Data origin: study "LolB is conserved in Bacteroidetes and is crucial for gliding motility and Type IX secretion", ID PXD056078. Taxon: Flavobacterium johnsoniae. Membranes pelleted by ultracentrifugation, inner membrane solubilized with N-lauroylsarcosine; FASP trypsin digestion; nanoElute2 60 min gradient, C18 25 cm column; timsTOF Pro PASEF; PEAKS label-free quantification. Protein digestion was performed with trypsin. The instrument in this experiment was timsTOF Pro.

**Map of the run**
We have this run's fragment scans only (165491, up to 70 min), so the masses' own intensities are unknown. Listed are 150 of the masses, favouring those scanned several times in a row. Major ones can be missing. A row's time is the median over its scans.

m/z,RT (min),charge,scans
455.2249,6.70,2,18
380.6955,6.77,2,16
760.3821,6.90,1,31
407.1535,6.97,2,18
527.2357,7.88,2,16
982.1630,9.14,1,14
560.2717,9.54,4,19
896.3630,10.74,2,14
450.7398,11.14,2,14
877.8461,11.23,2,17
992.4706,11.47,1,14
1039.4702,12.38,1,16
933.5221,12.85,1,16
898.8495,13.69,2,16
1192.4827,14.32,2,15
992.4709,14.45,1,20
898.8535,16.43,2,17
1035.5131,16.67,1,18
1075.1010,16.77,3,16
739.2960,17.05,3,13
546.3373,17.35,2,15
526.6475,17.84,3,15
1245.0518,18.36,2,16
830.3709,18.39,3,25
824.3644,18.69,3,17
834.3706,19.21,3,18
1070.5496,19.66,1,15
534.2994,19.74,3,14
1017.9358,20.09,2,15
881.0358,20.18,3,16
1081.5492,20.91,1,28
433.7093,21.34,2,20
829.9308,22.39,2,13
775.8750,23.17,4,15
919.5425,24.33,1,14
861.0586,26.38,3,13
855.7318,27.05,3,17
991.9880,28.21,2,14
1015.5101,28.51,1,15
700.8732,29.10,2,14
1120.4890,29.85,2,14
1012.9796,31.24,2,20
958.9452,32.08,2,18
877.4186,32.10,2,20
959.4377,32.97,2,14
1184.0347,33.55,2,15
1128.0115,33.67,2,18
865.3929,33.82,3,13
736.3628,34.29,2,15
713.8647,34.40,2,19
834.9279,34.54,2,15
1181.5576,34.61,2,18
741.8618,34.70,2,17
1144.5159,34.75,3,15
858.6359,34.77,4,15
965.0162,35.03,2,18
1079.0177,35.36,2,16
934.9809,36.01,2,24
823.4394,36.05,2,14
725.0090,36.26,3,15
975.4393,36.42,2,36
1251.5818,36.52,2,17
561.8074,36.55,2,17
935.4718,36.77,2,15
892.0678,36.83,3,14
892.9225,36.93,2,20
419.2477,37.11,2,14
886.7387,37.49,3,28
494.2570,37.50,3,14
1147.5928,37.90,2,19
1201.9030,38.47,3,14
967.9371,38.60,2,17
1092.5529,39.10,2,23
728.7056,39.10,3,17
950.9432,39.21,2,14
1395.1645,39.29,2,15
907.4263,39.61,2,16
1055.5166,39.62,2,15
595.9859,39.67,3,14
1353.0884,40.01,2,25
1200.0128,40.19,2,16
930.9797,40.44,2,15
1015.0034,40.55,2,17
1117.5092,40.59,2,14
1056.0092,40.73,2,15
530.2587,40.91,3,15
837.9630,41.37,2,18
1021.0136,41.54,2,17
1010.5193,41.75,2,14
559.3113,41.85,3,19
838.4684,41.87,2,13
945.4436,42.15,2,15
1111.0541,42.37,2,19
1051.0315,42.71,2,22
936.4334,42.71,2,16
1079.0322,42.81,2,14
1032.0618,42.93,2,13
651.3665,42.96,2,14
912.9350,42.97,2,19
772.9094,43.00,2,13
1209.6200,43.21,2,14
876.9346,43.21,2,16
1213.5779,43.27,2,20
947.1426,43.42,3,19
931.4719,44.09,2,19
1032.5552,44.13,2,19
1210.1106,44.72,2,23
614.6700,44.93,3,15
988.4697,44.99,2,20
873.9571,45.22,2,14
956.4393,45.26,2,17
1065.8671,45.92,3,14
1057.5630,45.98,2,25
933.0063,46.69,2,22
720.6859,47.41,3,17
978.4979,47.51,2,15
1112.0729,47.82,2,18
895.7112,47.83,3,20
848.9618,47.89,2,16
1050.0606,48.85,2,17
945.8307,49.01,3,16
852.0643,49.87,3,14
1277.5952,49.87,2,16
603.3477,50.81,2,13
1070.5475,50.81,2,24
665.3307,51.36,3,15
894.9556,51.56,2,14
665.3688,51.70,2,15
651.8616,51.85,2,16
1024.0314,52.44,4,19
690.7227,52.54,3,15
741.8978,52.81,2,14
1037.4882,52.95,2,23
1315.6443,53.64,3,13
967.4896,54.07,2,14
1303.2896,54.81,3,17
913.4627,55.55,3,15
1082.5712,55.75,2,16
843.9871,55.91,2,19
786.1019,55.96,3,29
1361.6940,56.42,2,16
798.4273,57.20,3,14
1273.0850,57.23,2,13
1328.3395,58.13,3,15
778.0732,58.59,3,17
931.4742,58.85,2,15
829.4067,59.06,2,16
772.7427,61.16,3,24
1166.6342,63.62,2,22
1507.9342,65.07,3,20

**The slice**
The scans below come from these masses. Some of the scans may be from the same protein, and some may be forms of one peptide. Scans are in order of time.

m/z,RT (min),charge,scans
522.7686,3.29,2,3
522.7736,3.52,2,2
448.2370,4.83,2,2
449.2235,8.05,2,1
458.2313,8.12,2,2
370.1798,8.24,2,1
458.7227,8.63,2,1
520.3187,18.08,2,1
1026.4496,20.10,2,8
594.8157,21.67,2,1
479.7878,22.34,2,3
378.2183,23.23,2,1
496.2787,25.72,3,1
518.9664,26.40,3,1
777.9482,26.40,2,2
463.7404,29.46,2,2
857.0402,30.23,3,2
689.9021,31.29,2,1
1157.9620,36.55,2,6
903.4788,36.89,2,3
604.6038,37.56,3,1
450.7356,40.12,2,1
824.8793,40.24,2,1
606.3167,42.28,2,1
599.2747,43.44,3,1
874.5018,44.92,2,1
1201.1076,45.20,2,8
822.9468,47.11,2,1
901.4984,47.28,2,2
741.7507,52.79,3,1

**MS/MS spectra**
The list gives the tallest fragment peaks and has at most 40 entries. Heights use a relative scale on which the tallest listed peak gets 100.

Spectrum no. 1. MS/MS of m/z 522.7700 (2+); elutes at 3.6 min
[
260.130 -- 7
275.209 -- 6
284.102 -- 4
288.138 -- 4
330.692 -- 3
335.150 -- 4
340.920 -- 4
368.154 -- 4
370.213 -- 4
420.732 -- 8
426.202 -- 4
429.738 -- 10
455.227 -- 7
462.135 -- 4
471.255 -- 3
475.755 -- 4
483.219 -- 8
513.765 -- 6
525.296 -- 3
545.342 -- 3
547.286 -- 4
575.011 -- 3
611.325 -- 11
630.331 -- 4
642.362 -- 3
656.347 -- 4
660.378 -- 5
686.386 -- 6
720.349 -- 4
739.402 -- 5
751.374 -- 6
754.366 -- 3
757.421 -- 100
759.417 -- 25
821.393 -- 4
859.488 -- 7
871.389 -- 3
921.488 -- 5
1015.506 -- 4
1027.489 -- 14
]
Ranking:
1. DATPN(deam)GNVKK - 0.98
Protein: Large ribosomal subunit protein uL14 (rplN, A5FMZ0)
Explained peaks: y2 275.209, y5 545.342, y6 660.378, y6++ 330.692, y7 757.421, y8++ 429.738, y8-H2O++ 420.732, prec-H2O++ 513.765, int PN(deam)GNV 483.219

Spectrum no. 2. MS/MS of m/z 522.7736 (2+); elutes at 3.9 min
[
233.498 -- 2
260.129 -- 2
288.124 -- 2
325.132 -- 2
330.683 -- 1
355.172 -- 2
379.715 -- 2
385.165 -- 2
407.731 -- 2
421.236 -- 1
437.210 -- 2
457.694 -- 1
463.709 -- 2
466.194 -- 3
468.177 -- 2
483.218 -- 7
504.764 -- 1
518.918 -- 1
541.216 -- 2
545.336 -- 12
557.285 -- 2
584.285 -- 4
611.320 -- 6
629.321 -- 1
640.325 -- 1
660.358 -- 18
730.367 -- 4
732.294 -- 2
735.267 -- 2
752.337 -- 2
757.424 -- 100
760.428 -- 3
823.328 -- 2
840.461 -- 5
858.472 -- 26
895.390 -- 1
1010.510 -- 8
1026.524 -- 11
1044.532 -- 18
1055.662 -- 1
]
Ranking: not identified

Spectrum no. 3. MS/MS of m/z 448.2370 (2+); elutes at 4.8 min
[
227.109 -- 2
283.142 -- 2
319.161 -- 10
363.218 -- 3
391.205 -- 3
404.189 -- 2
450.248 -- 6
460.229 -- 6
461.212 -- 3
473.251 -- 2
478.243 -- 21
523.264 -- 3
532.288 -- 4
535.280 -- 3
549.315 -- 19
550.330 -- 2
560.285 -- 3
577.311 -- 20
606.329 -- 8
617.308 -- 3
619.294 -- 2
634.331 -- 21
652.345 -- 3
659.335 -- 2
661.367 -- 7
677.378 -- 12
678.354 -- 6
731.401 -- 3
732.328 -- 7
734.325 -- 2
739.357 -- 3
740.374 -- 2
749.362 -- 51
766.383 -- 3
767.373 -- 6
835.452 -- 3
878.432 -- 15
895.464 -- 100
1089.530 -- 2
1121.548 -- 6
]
Ranking:
1. RYASVGDK - 0.99
Protein: Large ribosomal subunit protein uL14 (rplN, A5FMZ0)
Explained peaks: y3 319.161, y7 739.357, b3 391.205, b4 478.243, b5 577.311, b6 634.331, b7 749.362, b4-H2O 460.229, b4-NH3 461.212, b5-NH3 560.285, b6-NH3 617.308, b7-NH3 732.328, a3 363.218, a4 450.248, a5 549.315, prec 895.464

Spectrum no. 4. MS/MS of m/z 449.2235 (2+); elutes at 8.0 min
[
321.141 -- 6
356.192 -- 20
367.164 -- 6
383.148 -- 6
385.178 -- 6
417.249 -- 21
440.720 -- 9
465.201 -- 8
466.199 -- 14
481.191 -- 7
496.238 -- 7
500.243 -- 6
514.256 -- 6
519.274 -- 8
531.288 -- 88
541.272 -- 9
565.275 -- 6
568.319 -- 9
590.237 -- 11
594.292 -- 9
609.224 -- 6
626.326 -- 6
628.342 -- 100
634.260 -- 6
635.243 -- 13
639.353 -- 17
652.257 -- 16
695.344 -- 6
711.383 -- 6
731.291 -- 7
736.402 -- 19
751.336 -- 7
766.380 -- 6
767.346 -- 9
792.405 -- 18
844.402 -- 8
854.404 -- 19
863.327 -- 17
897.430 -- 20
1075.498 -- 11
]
Ranking:
1. DAT(-h2o)PNGNVK - 0.85
Protein: Large ribosomal subunit protein uL14 (rplN, A5FMZ0)
Explained peaks: y4 417.249, y5 531.288, y6 628.342, y7 711.383, y7++ 356.192, b4 367.164, b7 652.257, b8 751.336, y5-NH3 514.256, b7-H2O 634.260, b7-NH3 635.243, prec-NH3++ 440.720

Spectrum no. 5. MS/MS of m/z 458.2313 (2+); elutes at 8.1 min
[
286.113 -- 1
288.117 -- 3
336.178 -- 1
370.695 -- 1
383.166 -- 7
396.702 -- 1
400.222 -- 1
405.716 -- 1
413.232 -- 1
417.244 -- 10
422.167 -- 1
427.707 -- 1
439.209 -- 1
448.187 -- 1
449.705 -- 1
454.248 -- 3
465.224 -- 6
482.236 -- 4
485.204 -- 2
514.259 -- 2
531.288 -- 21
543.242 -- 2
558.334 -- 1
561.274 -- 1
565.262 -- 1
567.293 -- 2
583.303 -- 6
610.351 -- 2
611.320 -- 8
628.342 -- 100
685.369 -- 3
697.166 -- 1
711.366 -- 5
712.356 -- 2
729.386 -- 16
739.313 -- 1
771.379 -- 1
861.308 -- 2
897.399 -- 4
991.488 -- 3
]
Against scan 4, the neutral mass is about 18.02 Da heavier. Recurring here: scan 4's y4, y5 and y6. Moved by the same mass: scan 4's y7 to 729.386.
Ranking:
1. DATPNGNVK - 0.99
Protein: Large ribosomal subunit protein uL14 (rplN, A5FMZ0)
Explained peaks: y4 417.244, y5 531.288, y6 628.342, y7 729.386, b3 288.117, y4-NH3 400.222, y5-NH3 514.259, y6-NH3 611.320, y7-H2O 711.366, y7-NH3 712.356, int NGN 286.113, int PNGN 383.166, int PNGNV 482.236

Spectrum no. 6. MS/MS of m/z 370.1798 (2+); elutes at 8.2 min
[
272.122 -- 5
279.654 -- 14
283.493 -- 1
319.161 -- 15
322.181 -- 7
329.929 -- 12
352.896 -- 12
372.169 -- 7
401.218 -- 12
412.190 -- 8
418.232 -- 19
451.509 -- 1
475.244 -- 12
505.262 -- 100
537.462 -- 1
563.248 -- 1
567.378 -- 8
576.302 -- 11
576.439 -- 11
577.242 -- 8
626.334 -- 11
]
Ranking:
1. YASVGDK - 0.90
Protein: Large ribosomal subunit protein uL14 (rplN, A5FMZ0)
Explained peaks: y3 319.161, y4 418.232, y5 505.262, y6 576.302, int VGD 272.122

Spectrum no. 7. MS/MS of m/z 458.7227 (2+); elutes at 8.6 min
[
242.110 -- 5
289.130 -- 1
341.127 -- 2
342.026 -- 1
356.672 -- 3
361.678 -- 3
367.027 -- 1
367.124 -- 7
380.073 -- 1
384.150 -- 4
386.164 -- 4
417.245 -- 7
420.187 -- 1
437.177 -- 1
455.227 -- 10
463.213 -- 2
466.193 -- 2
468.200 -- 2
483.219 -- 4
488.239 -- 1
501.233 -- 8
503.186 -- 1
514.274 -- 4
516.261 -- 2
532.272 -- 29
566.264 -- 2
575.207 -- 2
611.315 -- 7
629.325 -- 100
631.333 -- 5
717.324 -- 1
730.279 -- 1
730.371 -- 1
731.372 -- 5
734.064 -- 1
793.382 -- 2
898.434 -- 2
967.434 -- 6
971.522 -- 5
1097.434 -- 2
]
Compared with scan 5, the neutral mass is about 0.98 Da heavier. The peaks in common include scan 5's y4. Shifted by that mass: scan 5's y5 to 532.272, y6 to 629.325, y7 to 730.371.
Ranking:
1. DATPN(deam)GNVK - 0.99
Protein: Large ribosomal subunit protein uL14 (rplN, A5FMZ0)
Explained peaks: y4 417.245, y5 532.272, y6 629.325, y7 730.371, int PN(deam)GN 384.150, int N(deam)GNV 386.164, int PN(deam)GNV 483.219

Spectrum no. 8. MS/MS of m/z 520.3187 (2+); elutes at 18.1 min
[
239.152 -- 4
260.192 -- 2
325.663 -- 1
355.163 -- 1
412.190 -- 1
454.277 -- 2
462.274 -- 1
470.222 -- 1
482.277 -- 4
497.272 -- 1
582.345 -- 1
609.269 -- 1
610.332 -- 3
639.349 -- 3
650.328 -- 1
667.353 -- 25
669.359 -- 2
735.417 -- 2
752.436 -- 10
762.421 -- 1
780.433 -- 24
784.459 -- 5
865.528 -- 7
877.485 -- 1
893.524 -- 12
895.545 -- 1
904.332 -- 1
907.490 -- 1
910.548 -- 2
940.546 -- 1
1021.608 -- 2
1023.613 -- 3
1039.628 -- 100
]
Ranking:
1. VRPEQGLLK - 0.99
Protein: 3-isopropylmalate dehydrogenase (leuB, A5FFY7)
Explained peaks: y2 260.192, y7 784.459, y8 940.546, b4 482.277, b5 610.332, b6 667.353, b7 780.433, b8 893.524, y8-NH3++ 462.274, b2-NH3 239.152, b6-NH3 650.328, b6-NH3++ 325.663, b7-H2O 762.421, a4 454.277, a8 865.528, prec 1039.628, int PEQ 355.163

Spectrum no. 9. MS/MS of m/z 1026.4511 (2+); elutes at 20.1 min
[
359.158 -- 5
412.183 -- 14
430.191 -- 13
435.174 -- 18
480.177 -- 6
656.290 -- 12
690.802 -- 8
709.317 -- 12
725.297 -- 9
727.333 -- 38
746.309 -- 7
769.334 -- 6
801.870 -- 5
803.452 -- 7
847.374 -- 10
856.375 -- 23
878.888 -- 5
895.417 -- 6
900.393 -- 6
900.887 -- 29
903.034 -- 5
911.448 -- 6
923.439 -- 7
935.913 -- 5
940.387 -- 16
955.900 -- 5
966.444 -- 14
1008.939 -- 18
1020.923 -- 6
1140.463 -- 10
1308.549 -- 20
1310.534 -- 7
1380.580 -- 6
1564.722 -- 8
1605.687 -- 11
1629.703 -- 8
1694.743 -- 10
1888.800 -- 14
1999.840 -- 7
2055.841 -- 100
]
Ranking: unknown

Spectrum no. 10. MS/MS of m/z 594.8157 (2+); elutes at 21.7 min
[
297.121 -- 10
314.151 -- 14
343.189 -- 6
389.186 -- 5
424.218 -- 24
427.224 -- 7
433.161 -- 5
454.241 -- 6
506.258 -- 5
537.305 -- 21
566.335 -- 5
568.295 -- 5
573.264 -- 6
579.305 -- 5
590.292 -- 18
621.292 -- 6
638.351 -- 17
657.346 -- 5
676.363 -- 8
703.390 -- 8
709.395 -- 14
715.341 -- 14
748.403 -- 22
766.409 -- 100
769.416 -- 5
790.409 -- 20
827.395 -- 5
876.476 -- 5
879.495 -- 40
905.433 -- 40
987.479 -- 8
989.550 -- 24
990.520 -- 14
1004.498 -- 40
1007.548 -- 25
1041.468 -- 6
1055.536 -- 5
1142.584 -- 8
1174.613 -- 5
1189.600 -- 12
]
Ranking:
1. AIVDSLSNQNK - 0.90
Protein: UDP-N-acetylmuramoyl-tripeptide--D-alanyl-D-alanine ligase (murF, Q8KRM7)
Explained peaks: y5 590.292, y7 790.409, y8 905.433, y9 1004.498, y5-NH3 573.264, y6-H2O++ 343.189, y9-NH3 987.479

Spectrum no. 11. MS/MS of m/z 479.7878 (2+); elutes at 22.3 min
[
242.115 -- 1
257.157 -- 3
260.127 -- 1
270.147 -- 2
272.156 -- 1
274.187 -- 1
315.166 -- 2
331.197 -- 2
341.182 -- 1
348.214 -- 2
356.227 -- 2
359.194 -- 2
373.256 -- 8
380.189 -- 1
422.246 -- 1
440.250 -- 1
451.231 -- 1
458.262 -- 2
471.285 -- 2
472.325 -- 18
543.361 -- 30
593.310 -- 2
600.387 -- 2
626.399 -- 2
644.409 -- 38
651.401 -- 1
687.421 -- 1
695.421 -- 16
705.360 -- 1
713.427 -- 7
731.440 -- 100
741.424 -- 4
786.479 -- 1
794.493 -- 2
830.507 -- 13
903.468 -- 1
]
Ranking:
1. GAVSTAVVVR - 0.99
Protein: Large ribosomal subunit protein uL14 (rplN, A5FMZ0)
Explained peaks: y2 274.187, y3 373.256, y4 472.325, y5 543.361, y6 644.409, y7 731.440, y8 830.507, b4 315.166, y3-NH3 356.227, y6-H2O 626.399, y7-H2O 713.427, int AVST 359.194

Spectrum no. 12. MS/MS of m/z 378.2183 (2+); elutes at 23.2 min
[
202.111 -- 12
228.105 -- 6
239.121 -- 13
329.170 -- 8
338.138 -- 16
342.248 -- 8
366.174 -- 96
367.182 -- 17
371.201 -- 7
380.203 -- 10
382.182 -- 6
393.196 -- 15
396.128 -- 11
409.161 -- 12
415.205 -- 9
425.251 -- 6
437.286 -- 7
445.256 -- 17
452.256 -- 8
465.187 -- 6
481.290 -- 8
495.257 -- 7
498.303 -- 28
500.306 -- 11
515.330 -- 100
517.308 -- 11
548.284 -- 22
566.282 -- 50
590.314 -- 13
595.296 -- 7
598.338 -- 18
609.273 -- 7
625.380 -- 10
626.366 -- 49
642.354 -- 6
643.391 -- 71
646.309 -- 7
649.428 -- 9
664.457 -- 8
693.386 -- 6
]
Ranking: no reliable match

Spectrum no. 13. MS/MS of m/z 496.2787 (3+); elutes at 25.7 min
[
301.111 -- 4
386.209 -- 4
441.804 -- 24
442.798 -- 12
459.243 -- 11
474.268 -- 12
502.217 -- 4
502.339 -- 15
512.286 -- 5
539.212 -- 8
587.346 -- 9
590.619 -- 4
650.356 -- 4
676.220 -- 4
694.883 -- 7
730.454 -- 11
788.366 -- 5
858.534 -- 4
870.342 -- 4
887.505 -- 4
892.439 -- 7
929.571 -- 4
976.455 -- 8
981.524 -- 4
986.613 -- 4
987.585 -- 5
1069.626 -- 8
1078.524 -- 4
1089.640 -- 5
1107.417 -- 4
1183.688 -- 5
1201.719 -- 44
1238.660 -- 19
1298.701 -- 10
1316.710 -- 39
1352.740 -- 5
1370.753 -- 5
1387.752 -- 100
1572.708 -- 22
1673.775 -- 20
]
Ranking:
1. VADNTGAKEVLTIR - 0.99
Protein: Large ribosomal subunit protein uL14 (rplN, A5FMZ0)
Explained peaks: y4 502.339, y6 730.454, y7 858.534, y8 929.571, y9 986.613, y12 1316.710, y13 1387.752, y10-H2O 1069.626, y11-H2O 1183.688, y12-H2O 1298.701, y12-NH3++ 650.356, y13-NH3 1370.753

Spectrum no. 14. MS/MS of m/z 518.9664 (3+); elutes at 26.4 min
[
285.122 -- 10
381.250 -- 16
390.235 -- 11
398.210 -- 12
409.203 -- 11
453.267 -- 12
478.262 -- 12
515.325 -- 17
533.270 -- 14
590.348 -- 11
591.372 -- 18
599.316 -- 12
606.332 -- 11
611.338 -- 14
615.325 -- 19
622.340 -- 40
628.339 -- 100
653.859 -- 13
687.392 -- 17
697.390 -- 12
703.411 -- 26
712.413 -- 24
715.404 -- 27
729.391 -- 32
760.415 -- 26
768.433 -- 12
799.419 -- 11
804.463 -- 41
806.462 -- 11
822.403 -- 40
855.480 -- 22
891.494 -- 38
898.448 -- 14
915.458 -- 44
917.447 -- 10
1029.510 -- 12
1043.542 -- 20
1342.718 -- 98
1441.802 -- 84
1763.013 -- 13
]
Ranking:
1. IVVSIKDATPNGNVK - 0.99
Protein: Large ribosomal subunit protein uL14 (rplN, A5FMZ0)
Explained peaks: y6 628.339, y7 729.391, y9 915.458, y10 1043.542, y12++ 622.340, y13 1342.718, y14 1441.802, y14-H2O++ 712.413, b4-H2O 381.250

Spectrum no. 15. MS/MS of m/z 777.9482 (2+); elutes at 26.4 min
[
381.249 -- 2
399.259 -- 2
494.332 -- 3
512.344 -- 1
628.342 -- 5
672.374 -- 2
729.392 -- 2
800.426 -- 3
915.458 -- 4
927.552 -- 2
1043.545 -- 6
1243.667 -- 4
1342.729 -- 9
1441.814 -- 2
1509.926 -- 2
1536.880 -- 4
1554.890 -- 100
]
Same neutral mass as scan 14, in a different charge state and at about the same time. Shared peaks include scan 14's y6, y7, y9, y10, y13 and y14.
Ranking:
1. IVVSIKDATPNGNVK - 0.99
Protein: Large ribosomal subunit protein uL14 (rplN, A5FMZ0)
Explained peaks: y6 628.342, y7 729.392, y8 800.426, y9 915.458, y10 1043.545, y12 1243.667, y13 1342.729, y14 1441.814, b4 399.259, b5 512.344, b9 927.552, b4-H2O 381.249, b5-H2O 494.332, prec 1554.890

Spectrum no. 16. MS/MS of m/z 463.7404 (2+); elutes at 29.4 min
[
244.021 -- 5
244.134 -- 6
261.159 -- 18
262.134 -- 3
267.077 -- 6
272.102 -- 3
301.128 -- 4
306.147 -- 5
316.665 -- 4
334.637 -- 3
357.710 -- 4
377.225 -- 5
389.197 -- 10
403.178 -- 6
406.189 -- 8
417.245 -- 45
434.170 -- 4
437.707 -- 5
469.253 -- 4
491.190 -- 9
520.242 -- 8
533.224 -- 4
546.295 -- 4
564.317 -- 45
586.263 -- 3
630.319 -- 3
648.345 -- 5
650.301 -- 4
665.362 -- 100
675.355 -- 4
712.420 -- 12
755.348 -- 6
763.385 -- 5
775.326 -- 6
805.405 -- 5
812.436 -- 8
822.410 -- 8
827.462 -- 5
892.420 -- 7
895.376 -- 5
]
Ranking:
1. NFTFGVNK - 0.99
Protein: UDP-N-acetylmuramoyl-tripeptide--D-alanyl-D-alanine ligase (murF, Q8KRM7)
Explained peaks: y2 261.159, y4 417.245, y5 564.317, y6 665.362, y7 812.436, y2-NH3 244.134, y6-NH3 648.345, int TFG 306.147

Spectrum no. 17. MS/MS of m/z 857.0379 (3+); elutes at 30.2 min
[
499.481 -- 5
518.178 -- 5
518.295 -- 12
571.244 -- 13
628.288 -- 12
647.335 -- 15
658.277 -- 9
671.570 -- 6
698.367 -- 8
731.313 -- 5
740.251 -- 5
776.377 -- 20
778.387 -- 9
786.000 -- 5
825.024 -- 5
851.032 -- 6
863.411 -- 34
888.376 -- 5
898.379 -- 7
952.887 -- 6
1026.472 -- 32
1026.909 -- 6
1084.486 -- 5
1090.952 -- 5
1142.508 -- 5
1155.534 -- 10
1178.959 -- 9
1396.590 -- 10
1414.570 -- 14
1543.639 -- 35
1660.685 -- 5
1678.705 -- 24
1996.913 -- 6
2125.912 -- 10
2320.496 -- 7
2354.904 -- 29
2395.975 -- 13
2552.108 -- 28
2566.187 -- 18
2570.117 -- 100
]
Ranking:
1. TLNDEGTHASDLC(cam)EYSEEEITR - 0.99
Protein: 3-isopropylmalate dehydrogenase (leuB, A5FFY7)
Explained peaks: y4 518.295, y5 647.335, y6 776.377, y7 863.411, y8 1026.472, y9 1155.534, y10++ 658.277, y18 2125.912, b7 731.313, b11++ 571.244, b13 1414.570, b14 1543.639, b19++ 1090.952, b13-H2O 1396.590, b16-H2O++ 888.376, b17-H2O++ 952.887, prec-H2O+++ 851.032

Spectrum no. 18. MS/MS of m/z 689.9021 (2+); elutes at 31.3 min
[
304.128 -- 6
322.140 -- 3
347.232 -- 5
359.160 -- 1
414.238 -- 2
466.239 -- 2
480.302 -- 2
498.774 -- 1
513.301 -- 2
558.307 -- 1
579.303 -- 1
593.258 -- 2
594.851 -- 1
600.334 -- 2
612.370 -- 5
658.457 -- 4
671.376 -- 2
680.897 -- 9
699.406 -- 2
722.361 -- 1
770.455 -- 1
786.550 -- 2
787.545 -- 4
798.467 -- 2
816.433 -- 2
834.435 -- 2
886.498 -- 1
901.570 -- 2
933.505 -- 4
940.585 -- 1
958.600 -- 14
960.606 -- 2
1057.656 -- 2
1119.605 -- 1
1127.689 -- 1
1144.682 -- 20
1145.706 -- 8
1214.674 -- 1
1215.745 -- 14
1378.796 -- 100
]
Relative to scan 6, the neutral mass is about 639.44 Da heavier. Shifted by that mass: that scan's y3 to 958.600 (y9 here), y4 to 1057.656 (y10 here), y5 to 1144.682 (y11 here), y6 to 1215.745 (y12 here).
Ranking:
1. YASVGDKIVVSIK - 0.99
Protein: Large ribosomal subunit protein uL14 (rplN, A5FMZ0)
Explained peaks: y3 347.232, y6 658.457, y7 786.550, y8 901.570, y9 958.600, y10 1057.656, y11 1144.682, y12 1215.745, b3 322.140, b6 593.258, b8 834.435, b9 933.505, b11 1119.605, y9-H2O 940.585, y11-NH3 1127.689, b3-H2O 304.128, b8-H2O 816.433, b12-H2O 1214.674, prec-H2O++ 680.897, prec 1378.796, int GDKI 414.238

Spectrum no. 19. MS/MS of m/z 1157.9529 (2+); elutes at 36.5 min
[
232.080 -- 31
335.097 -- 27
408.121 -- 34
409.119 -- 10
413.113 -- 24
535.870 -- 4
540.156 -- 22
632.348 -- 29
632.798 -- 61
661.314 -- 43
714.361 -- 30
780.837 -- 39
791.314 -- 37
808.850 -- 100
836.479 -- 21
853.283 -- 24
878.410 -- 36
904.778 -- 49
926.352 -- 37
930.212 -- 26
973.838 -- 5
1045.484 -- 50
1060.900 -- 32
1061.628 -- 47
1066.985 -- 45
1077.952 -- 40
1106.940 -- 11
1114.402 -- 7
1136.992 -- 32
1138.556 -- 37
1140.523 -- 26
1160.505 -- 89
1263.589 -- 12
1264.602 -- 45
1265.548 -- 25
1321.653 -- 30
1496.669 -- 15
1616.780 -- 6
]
Ranking: no confident match

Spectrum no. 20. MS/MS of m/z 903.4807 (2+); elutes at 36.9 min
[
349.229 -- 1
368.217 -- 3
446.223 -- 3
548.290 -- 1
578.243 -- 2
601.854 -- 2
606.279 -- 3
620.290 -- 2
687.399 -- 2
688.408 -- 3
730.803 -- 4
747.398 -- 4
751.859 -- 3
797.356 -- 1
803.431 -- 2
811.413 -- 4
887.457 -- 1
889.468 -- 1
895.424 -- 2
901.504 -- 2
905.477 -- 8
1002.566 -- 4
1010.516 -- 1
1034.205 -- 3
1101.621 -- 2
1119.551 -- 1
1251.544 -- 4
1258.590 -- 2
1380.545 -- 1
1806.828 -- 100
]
Ranking:
1. AIEYEVVTVDLKPDSK - 0.90
Protein: 3-isopropylmalate dehydrogenase (leuB, A5FFY7)
Explained peaks: y4 446.223, y6 687.399, y8 901.504, y9 1002.566, y10 1101.621, y14++ 811.413, b5 606.279, b8 905.477, b10 1119.551, b8-H2O 887.457

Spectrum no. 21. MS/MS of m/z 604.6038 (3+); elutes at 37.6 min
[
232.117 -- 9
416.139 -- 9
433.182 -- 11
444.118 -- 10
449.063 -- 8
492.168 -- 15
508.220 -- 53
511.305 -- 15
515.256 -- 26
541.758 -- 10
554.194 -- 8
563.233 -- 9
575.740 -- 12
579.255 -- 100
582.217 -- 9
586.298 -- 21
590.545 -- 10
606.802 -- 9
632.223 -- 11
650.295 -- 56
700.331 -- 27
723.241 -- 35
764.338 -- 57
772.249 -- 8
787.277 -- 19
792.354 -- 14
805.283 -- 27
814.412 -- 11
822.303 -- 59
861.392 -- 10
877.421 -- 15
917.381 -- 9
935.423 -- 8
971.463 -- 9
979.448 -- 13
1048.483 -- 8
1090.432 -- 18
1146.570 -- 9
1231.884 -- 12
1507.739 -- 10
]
Ranking:
1. FDDNAC(cam)VLLNAAGEM(ox)R - 0.99
Protein: Large ribosomal subunit protein uL14 (rplN, A5FMZ0)
Explained peaks: y4 508.220, y5 579.255, y6 650.295, y7 764.338, y8 877.421, b4 492.168, b6 723.241, b7 822.303, b9 1048.483, y3-H2O 433.182, y5-CH4SO 515.256, y6-CH4SO 586.298, b7-NH3 805.283, b8-H2O 917.381, int DDNA 416.139

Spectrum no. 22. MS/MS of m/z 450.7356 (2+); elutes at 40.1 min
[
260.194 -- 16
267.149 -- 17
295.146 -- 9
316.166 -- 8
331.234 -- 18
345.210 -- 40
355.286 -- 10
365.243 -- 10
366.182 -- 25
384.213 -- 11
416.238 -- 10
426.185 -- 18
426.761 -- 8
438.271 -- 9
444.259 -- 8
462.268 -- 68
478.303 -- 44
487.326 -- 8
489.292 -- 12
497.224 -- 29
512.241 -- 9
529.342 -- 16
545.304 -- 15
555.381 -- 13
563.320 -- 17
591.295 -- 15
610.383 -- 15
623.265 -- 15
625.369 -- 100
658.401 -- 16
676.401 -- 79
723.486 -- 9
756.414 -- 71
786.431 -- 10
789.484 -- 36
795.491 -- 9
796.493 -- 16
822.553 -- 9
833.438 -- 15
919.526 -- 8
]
Ranking:
1. GSMFFAIK - 0.99
Protein: UDP-N-acetylmuramoyl-tripeptide--D-alanyl-D-alanine ligase (murF, Q8KRM7)
Explained peaks: y2 260.194, y3 331.234, y4 478.303, y5 625.369, y6 756.414, b6-H2O 623.265, int FFA 366.182, int MFF 426.185, int MFFA 497.224

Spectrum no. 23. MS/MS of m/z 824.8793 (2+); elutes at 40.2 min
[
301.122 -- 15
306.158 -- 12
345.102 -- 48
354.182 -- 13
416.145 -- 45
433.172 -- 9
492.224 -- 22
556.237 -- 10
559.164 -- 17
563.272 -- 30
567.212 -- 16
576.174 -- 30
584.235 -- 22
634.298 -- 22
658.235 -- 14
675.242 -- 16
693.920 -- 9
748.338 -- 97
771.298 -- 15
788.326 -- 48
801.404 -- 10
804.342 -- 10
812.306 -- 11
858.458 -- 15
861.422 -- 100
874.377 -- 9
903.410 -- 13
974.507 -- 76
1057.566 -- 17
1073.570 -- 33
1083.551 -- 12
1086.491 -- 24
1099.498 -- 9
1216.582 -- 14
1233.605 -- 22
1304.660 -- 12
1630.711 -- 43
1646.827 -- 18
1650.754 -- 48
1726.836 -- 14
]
Ranking:
1. DDNAC(cam)VLLNAAGEMR - 0.99
Protein: Large ribosomal subunit protein uL14 (rplN, A5FMZ0)
Explained peaks: y2 306.158, y4 492.224, y6 634.298, y7 748.338, y8 861.422, y9 974.507, y10 1073.570, y11 1233.605, y12 1304.660, b3 345.102, b4 416.145, b5 576.174, b6 675.242, b7 788.326, b10 1086.491, y11-NH3 1216.582, b7-NH3 771.298

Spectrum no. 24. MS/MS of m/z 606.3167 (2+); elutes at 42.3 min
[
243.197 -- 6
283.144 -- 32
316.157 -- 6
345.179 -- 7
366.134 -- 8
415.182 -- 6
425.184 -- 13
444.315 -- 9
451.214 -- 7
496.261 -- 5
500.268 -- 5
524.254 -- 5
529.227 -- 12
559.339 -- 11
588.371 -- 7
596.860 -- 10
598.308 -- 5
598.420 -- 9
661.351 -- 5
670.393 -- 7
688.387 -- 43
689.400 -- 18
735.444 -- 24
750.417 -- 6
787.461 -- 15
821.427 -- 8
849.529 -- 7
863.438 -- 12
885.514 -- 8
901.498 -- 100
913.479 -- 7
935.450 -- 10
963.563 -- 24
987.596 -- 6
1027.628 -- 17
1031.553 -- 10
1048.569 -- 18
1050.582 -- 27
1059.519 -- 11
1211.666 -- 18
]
Ranking:
1. YFNVEDALIK - 0.99
Protein: UDP-N-acetylmuramoyl-tripeptide--D-alanyl-D-alanine ligase (murF, Q8KRM7)
Explained peaks: y4 444.315, y5 559.339, y6 688.387, y7 787.461, y8 901.498, y9 1048.569, b3 425.184, b4 524.254, y9-NH3 1031.553, a2 283.144, int VEDA 415.182

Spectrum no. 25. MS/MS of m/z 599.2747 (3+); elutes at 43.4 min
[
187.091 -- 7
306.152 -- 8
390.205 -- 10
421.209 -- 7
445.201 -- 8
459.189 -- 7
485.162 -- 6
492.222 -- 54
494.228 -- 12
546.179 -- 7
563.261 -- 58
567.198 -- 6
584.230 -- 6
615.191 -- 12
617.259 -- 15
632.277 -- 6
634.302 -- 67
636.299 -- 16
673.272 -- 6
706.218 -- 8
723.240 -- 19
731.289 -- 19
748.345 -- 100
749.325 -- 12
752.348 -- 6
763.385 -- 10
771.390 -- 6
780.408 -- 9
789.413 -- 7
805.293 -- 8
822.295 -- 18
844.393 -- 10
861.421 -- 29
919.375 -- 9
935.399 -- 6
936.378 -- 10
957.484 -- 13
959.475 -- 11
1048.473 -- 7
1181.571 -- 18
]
Against scan 21, the neutral mass is about 15.99 Da lighter. Recurring here: that scan's b6, b7 and b9. Moved by the same mass: that scan's y4 to 492.222, y5 to 563.261, y6 to 634.302, y7 to 748.345, y8 to 861.421.
Ranking:
1. FDDNAC(cam)VLLNAAGEMR - 0.90
Protein: Large ribosomal subunit protein uL14 (rplN, A5FMZ0)
Explained peaks: y4 492.222, y5 563.261, y6 634.302, y7 748.345, y8 861.421, b6 723.240, b7 822.295, b8 935.399, b9 1048.473, y6-NH3 617.259, y8-NH3 844.393, y9-NH3 957.484, b5-NH3 546.179, b6-NH3 706.218, b7-NH3 805.293

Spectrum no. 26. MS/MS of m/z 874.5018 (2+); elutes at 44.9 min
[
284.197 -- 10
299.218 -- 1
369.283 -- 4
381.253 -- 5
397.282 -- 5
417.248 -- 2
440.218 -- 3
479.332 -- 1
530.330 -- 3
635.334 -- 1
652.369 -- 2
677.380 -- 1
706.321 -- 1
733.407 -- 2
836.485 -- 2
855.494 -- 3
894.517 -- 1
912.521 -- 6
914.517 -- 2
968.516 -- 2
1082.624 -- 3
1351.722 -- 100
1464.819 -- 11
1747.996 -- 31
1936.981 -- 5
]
Ranking:
1. IAVLPGDGIGPEVIAQAK - 0.90
Protein: 3-isopropylmalate dehydrogenase (leuB, A5FFY7)
Explained peaks: y4 417.248, y5 530.330, y8 855.494, y9 912.521, y11 1082.624, y14 1351.722, y15 1464.819, b3 284.197, b4 397.282, b9 836.485, prec 1747.996, int AVLP 381.253, int PGDGI 440.218

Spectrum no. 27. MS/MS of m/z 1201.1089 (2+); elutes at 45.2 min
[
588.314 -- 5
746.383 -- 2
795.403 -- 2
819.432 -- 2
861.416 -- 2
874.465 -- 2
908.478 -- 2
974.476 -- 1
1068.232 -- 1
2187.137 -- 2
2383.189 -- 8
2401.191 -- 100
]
Ranking: none found

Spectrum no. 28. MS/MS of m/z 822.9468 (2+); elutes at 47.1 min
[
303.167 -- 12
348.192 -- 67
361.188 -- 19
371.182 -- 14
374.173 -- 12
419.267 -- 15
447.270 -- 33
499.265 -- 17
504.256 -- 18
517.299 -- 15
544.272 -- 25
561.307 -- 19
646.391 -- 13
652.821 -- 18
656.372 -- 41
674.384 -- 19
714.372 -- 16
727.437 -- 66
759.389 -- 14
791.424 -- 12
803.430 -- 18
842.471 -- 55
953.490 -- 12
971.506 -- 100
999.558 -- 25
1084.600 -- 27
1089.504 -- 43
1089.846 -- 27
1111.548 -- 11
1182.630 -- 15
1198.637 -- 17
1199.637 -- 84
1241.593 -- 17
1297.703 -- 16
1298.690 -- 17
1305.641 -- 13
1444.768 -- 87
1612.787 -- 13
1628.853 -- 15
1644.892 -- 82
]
Ranking:
1. TVFVNLEDPIQIEK - 0.99
Protein: UDP-N-acetylmuramoyl-tripeptide--D-alanyl-D-alanine ligase (murF, Q8KRM7)
Explained peaks: y4 517.299, y6 727.437, y7 842.471, y8 971.506, y9 1084.600, y10 1198.637, y11 1297.703, y12 1444.768, b3 348.192, b5 561.307, b6 674.384, b7 803.430, y8-H2O 953.490, y12-NH3++ 714.372, b5-NH3 544.272, b6-H2O 656.372, a6 646.391, prec 1644.892, int FVN 361.188

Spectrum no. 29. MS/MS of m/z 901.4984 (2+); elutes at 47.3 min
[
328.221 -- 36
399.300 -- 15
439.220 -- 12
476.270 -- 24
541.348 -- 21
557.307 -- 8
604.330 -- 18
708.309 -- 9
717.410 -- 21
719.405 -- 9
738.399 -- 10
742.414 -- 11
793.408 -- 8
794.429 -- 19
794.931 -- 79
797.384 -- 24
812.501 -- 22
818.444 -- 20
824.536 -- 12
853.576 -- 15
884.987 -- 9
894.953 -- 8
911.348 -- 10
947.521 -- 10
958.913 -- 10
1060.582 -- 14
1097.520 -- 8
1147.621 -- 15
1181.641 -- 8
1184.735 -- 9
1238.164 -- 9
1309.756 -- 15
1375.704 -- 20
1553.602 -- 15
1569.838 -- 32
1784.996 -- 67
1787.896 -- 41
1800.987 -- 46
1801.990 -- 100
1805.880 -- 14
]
Ranking:
1. TILVNNSLETLQELSK - 0.99
Protein: UDP-N-acetylmuramoyl-tripeptide--D-alanyl-D-alanine ligase (murF, Q8KRM7)
Explained peaks: y4 476.270, y5 604.330, y6 717.410, y8 947.521, y9 1060.582, y10 1147.621, y12 1375.704, y14++ 794.429, b3 328.221, b7 742.414, y14-H2O 1569.838, b11-NH3 1181.641, prec 1801.990

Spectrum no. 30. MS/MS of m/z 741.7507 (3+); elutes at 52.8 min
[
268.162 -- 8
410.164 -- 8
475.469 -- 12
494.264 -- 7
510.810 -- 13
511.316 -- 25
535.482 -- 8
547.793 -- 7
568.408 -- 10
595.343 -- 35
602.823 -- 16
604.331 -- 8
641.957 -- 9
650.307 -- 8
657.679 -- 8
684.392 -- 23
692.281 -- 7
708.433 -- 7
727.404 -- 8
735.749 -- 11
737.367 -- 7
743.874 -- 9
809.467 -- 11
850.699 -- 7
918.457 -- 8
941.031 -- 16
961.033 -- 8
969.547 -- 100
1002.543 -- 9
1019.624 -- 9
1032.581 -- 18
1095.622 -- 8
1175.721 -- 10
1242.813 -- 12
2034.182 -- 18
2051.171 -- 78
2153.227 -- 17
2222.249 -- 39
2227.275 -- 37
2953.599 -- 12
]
Ranking:
1. ATIGNLNNHIGVPLTLLSFTK - 0.90
Protein: UDP-N-acetylmuramoyl-tripeptide--D-alanyl-D-alanine ligase (murF, Q8KRM7)
Explained peaks: y5 595.343, y6 708.433, y7 809.467, y9 1019.624, y11 1175.721, y17++ 941.031, y18++ 969.547, y19 2051.171, y19+++ 684.392, b12++ 602.823, y18-NH3++ 961.033, b3-H2O 268.162, b9-NH3 918.457, prec-H2O+++ 735.749

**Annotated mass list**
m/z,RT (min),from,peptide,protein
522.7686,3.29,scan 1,DATPN(deam)GNVKK,rplN
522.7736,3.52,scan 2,no label,-
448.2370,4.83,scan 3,RYASVGDK,rplN
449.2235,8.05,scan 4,DAT(-h2o)PNGNVK,rplN
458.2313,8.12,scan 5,DATPNGNVK,rplN
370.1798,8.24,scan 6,YASVGDK,rplN
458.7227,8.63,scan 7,DATPN(deam)GNVK,rplN
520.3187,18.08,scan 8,VRPEQGLLK,leuB
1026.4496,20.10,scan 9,no label,-
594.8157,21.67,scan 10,AIVDSLSNQNK,murF
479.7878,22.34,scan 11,GAVSTAVVVR,rplN
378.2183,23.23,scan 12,no label,-
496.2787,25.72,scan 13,VADNTGAKEVLTIR,rplN
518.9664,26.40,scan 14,IVVSIKDATPNGNVK,rplN
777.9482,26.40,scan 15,IVVSIKDATPNGNVK,rplN
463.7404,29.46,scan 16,NFTFGVNK,murF
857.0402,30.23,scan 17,TLNDEGTHASDLC(cam)EYSEEEITR,leuB
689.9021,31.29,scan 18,YASVGDKIVVSIK,rplN
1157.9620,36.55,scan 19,no label,-
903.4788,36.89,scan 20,AIEYEVVTVDLKPDSK,leuB
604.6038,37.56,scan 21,FDDNAC(cam)VLLNAAGEM(ox)R,rplN
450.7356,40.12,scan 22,GSMFFAIK,murF
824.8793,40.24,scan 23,DDNAC(cam)VLLNAAGEMR,rplN
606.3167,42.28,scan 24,YFNVEDALIK,murF
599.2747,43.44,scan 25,FDDNAC(cam)VLLNAAGEMR,rplN
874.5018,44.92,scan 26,IAVLPGDGIGPEVIAQAK,leuB
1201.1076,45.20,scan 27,no label,-
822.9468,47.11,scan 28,TVFVNLEDPIQIEK,murF
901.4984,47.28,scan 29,TILVNNSLETLQELSK,murF
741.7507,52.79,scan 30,ATIGNLNNHIGVPLTLLSFTK,murF

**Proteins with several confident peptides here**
- Scans 1, 3, 4, 5, 6, 7, 11, 13, 14, 15, 18, 21, 23 and 25: 10 peptides of Large ribosomal subunit protein uL14 (rplN, A5FMZ0). These scans cover residues 10-23, 31-64 and 79-94 of its 122 residues.
- Scans 8, 17, 20 and 26: 4 peptides of 3-isopropylmalate dehydrogenase (leuB, A5FFY7). These scans cover residues 5-22, 87-95, 147-168 and 321-336 of its 372 residues.
- Scans 10, 16, 22, 24, 28, 29 and 30: 7 peptides of UDP-N-acetylmuramoyl-tripeptide--D-alanyl-D-alanine ligase (murF, Q8KRM7). These scans cover residues 26-33, 67-82, 120-140, 205-218, 224-231, 278-287 and 357-367 of its 428 residues.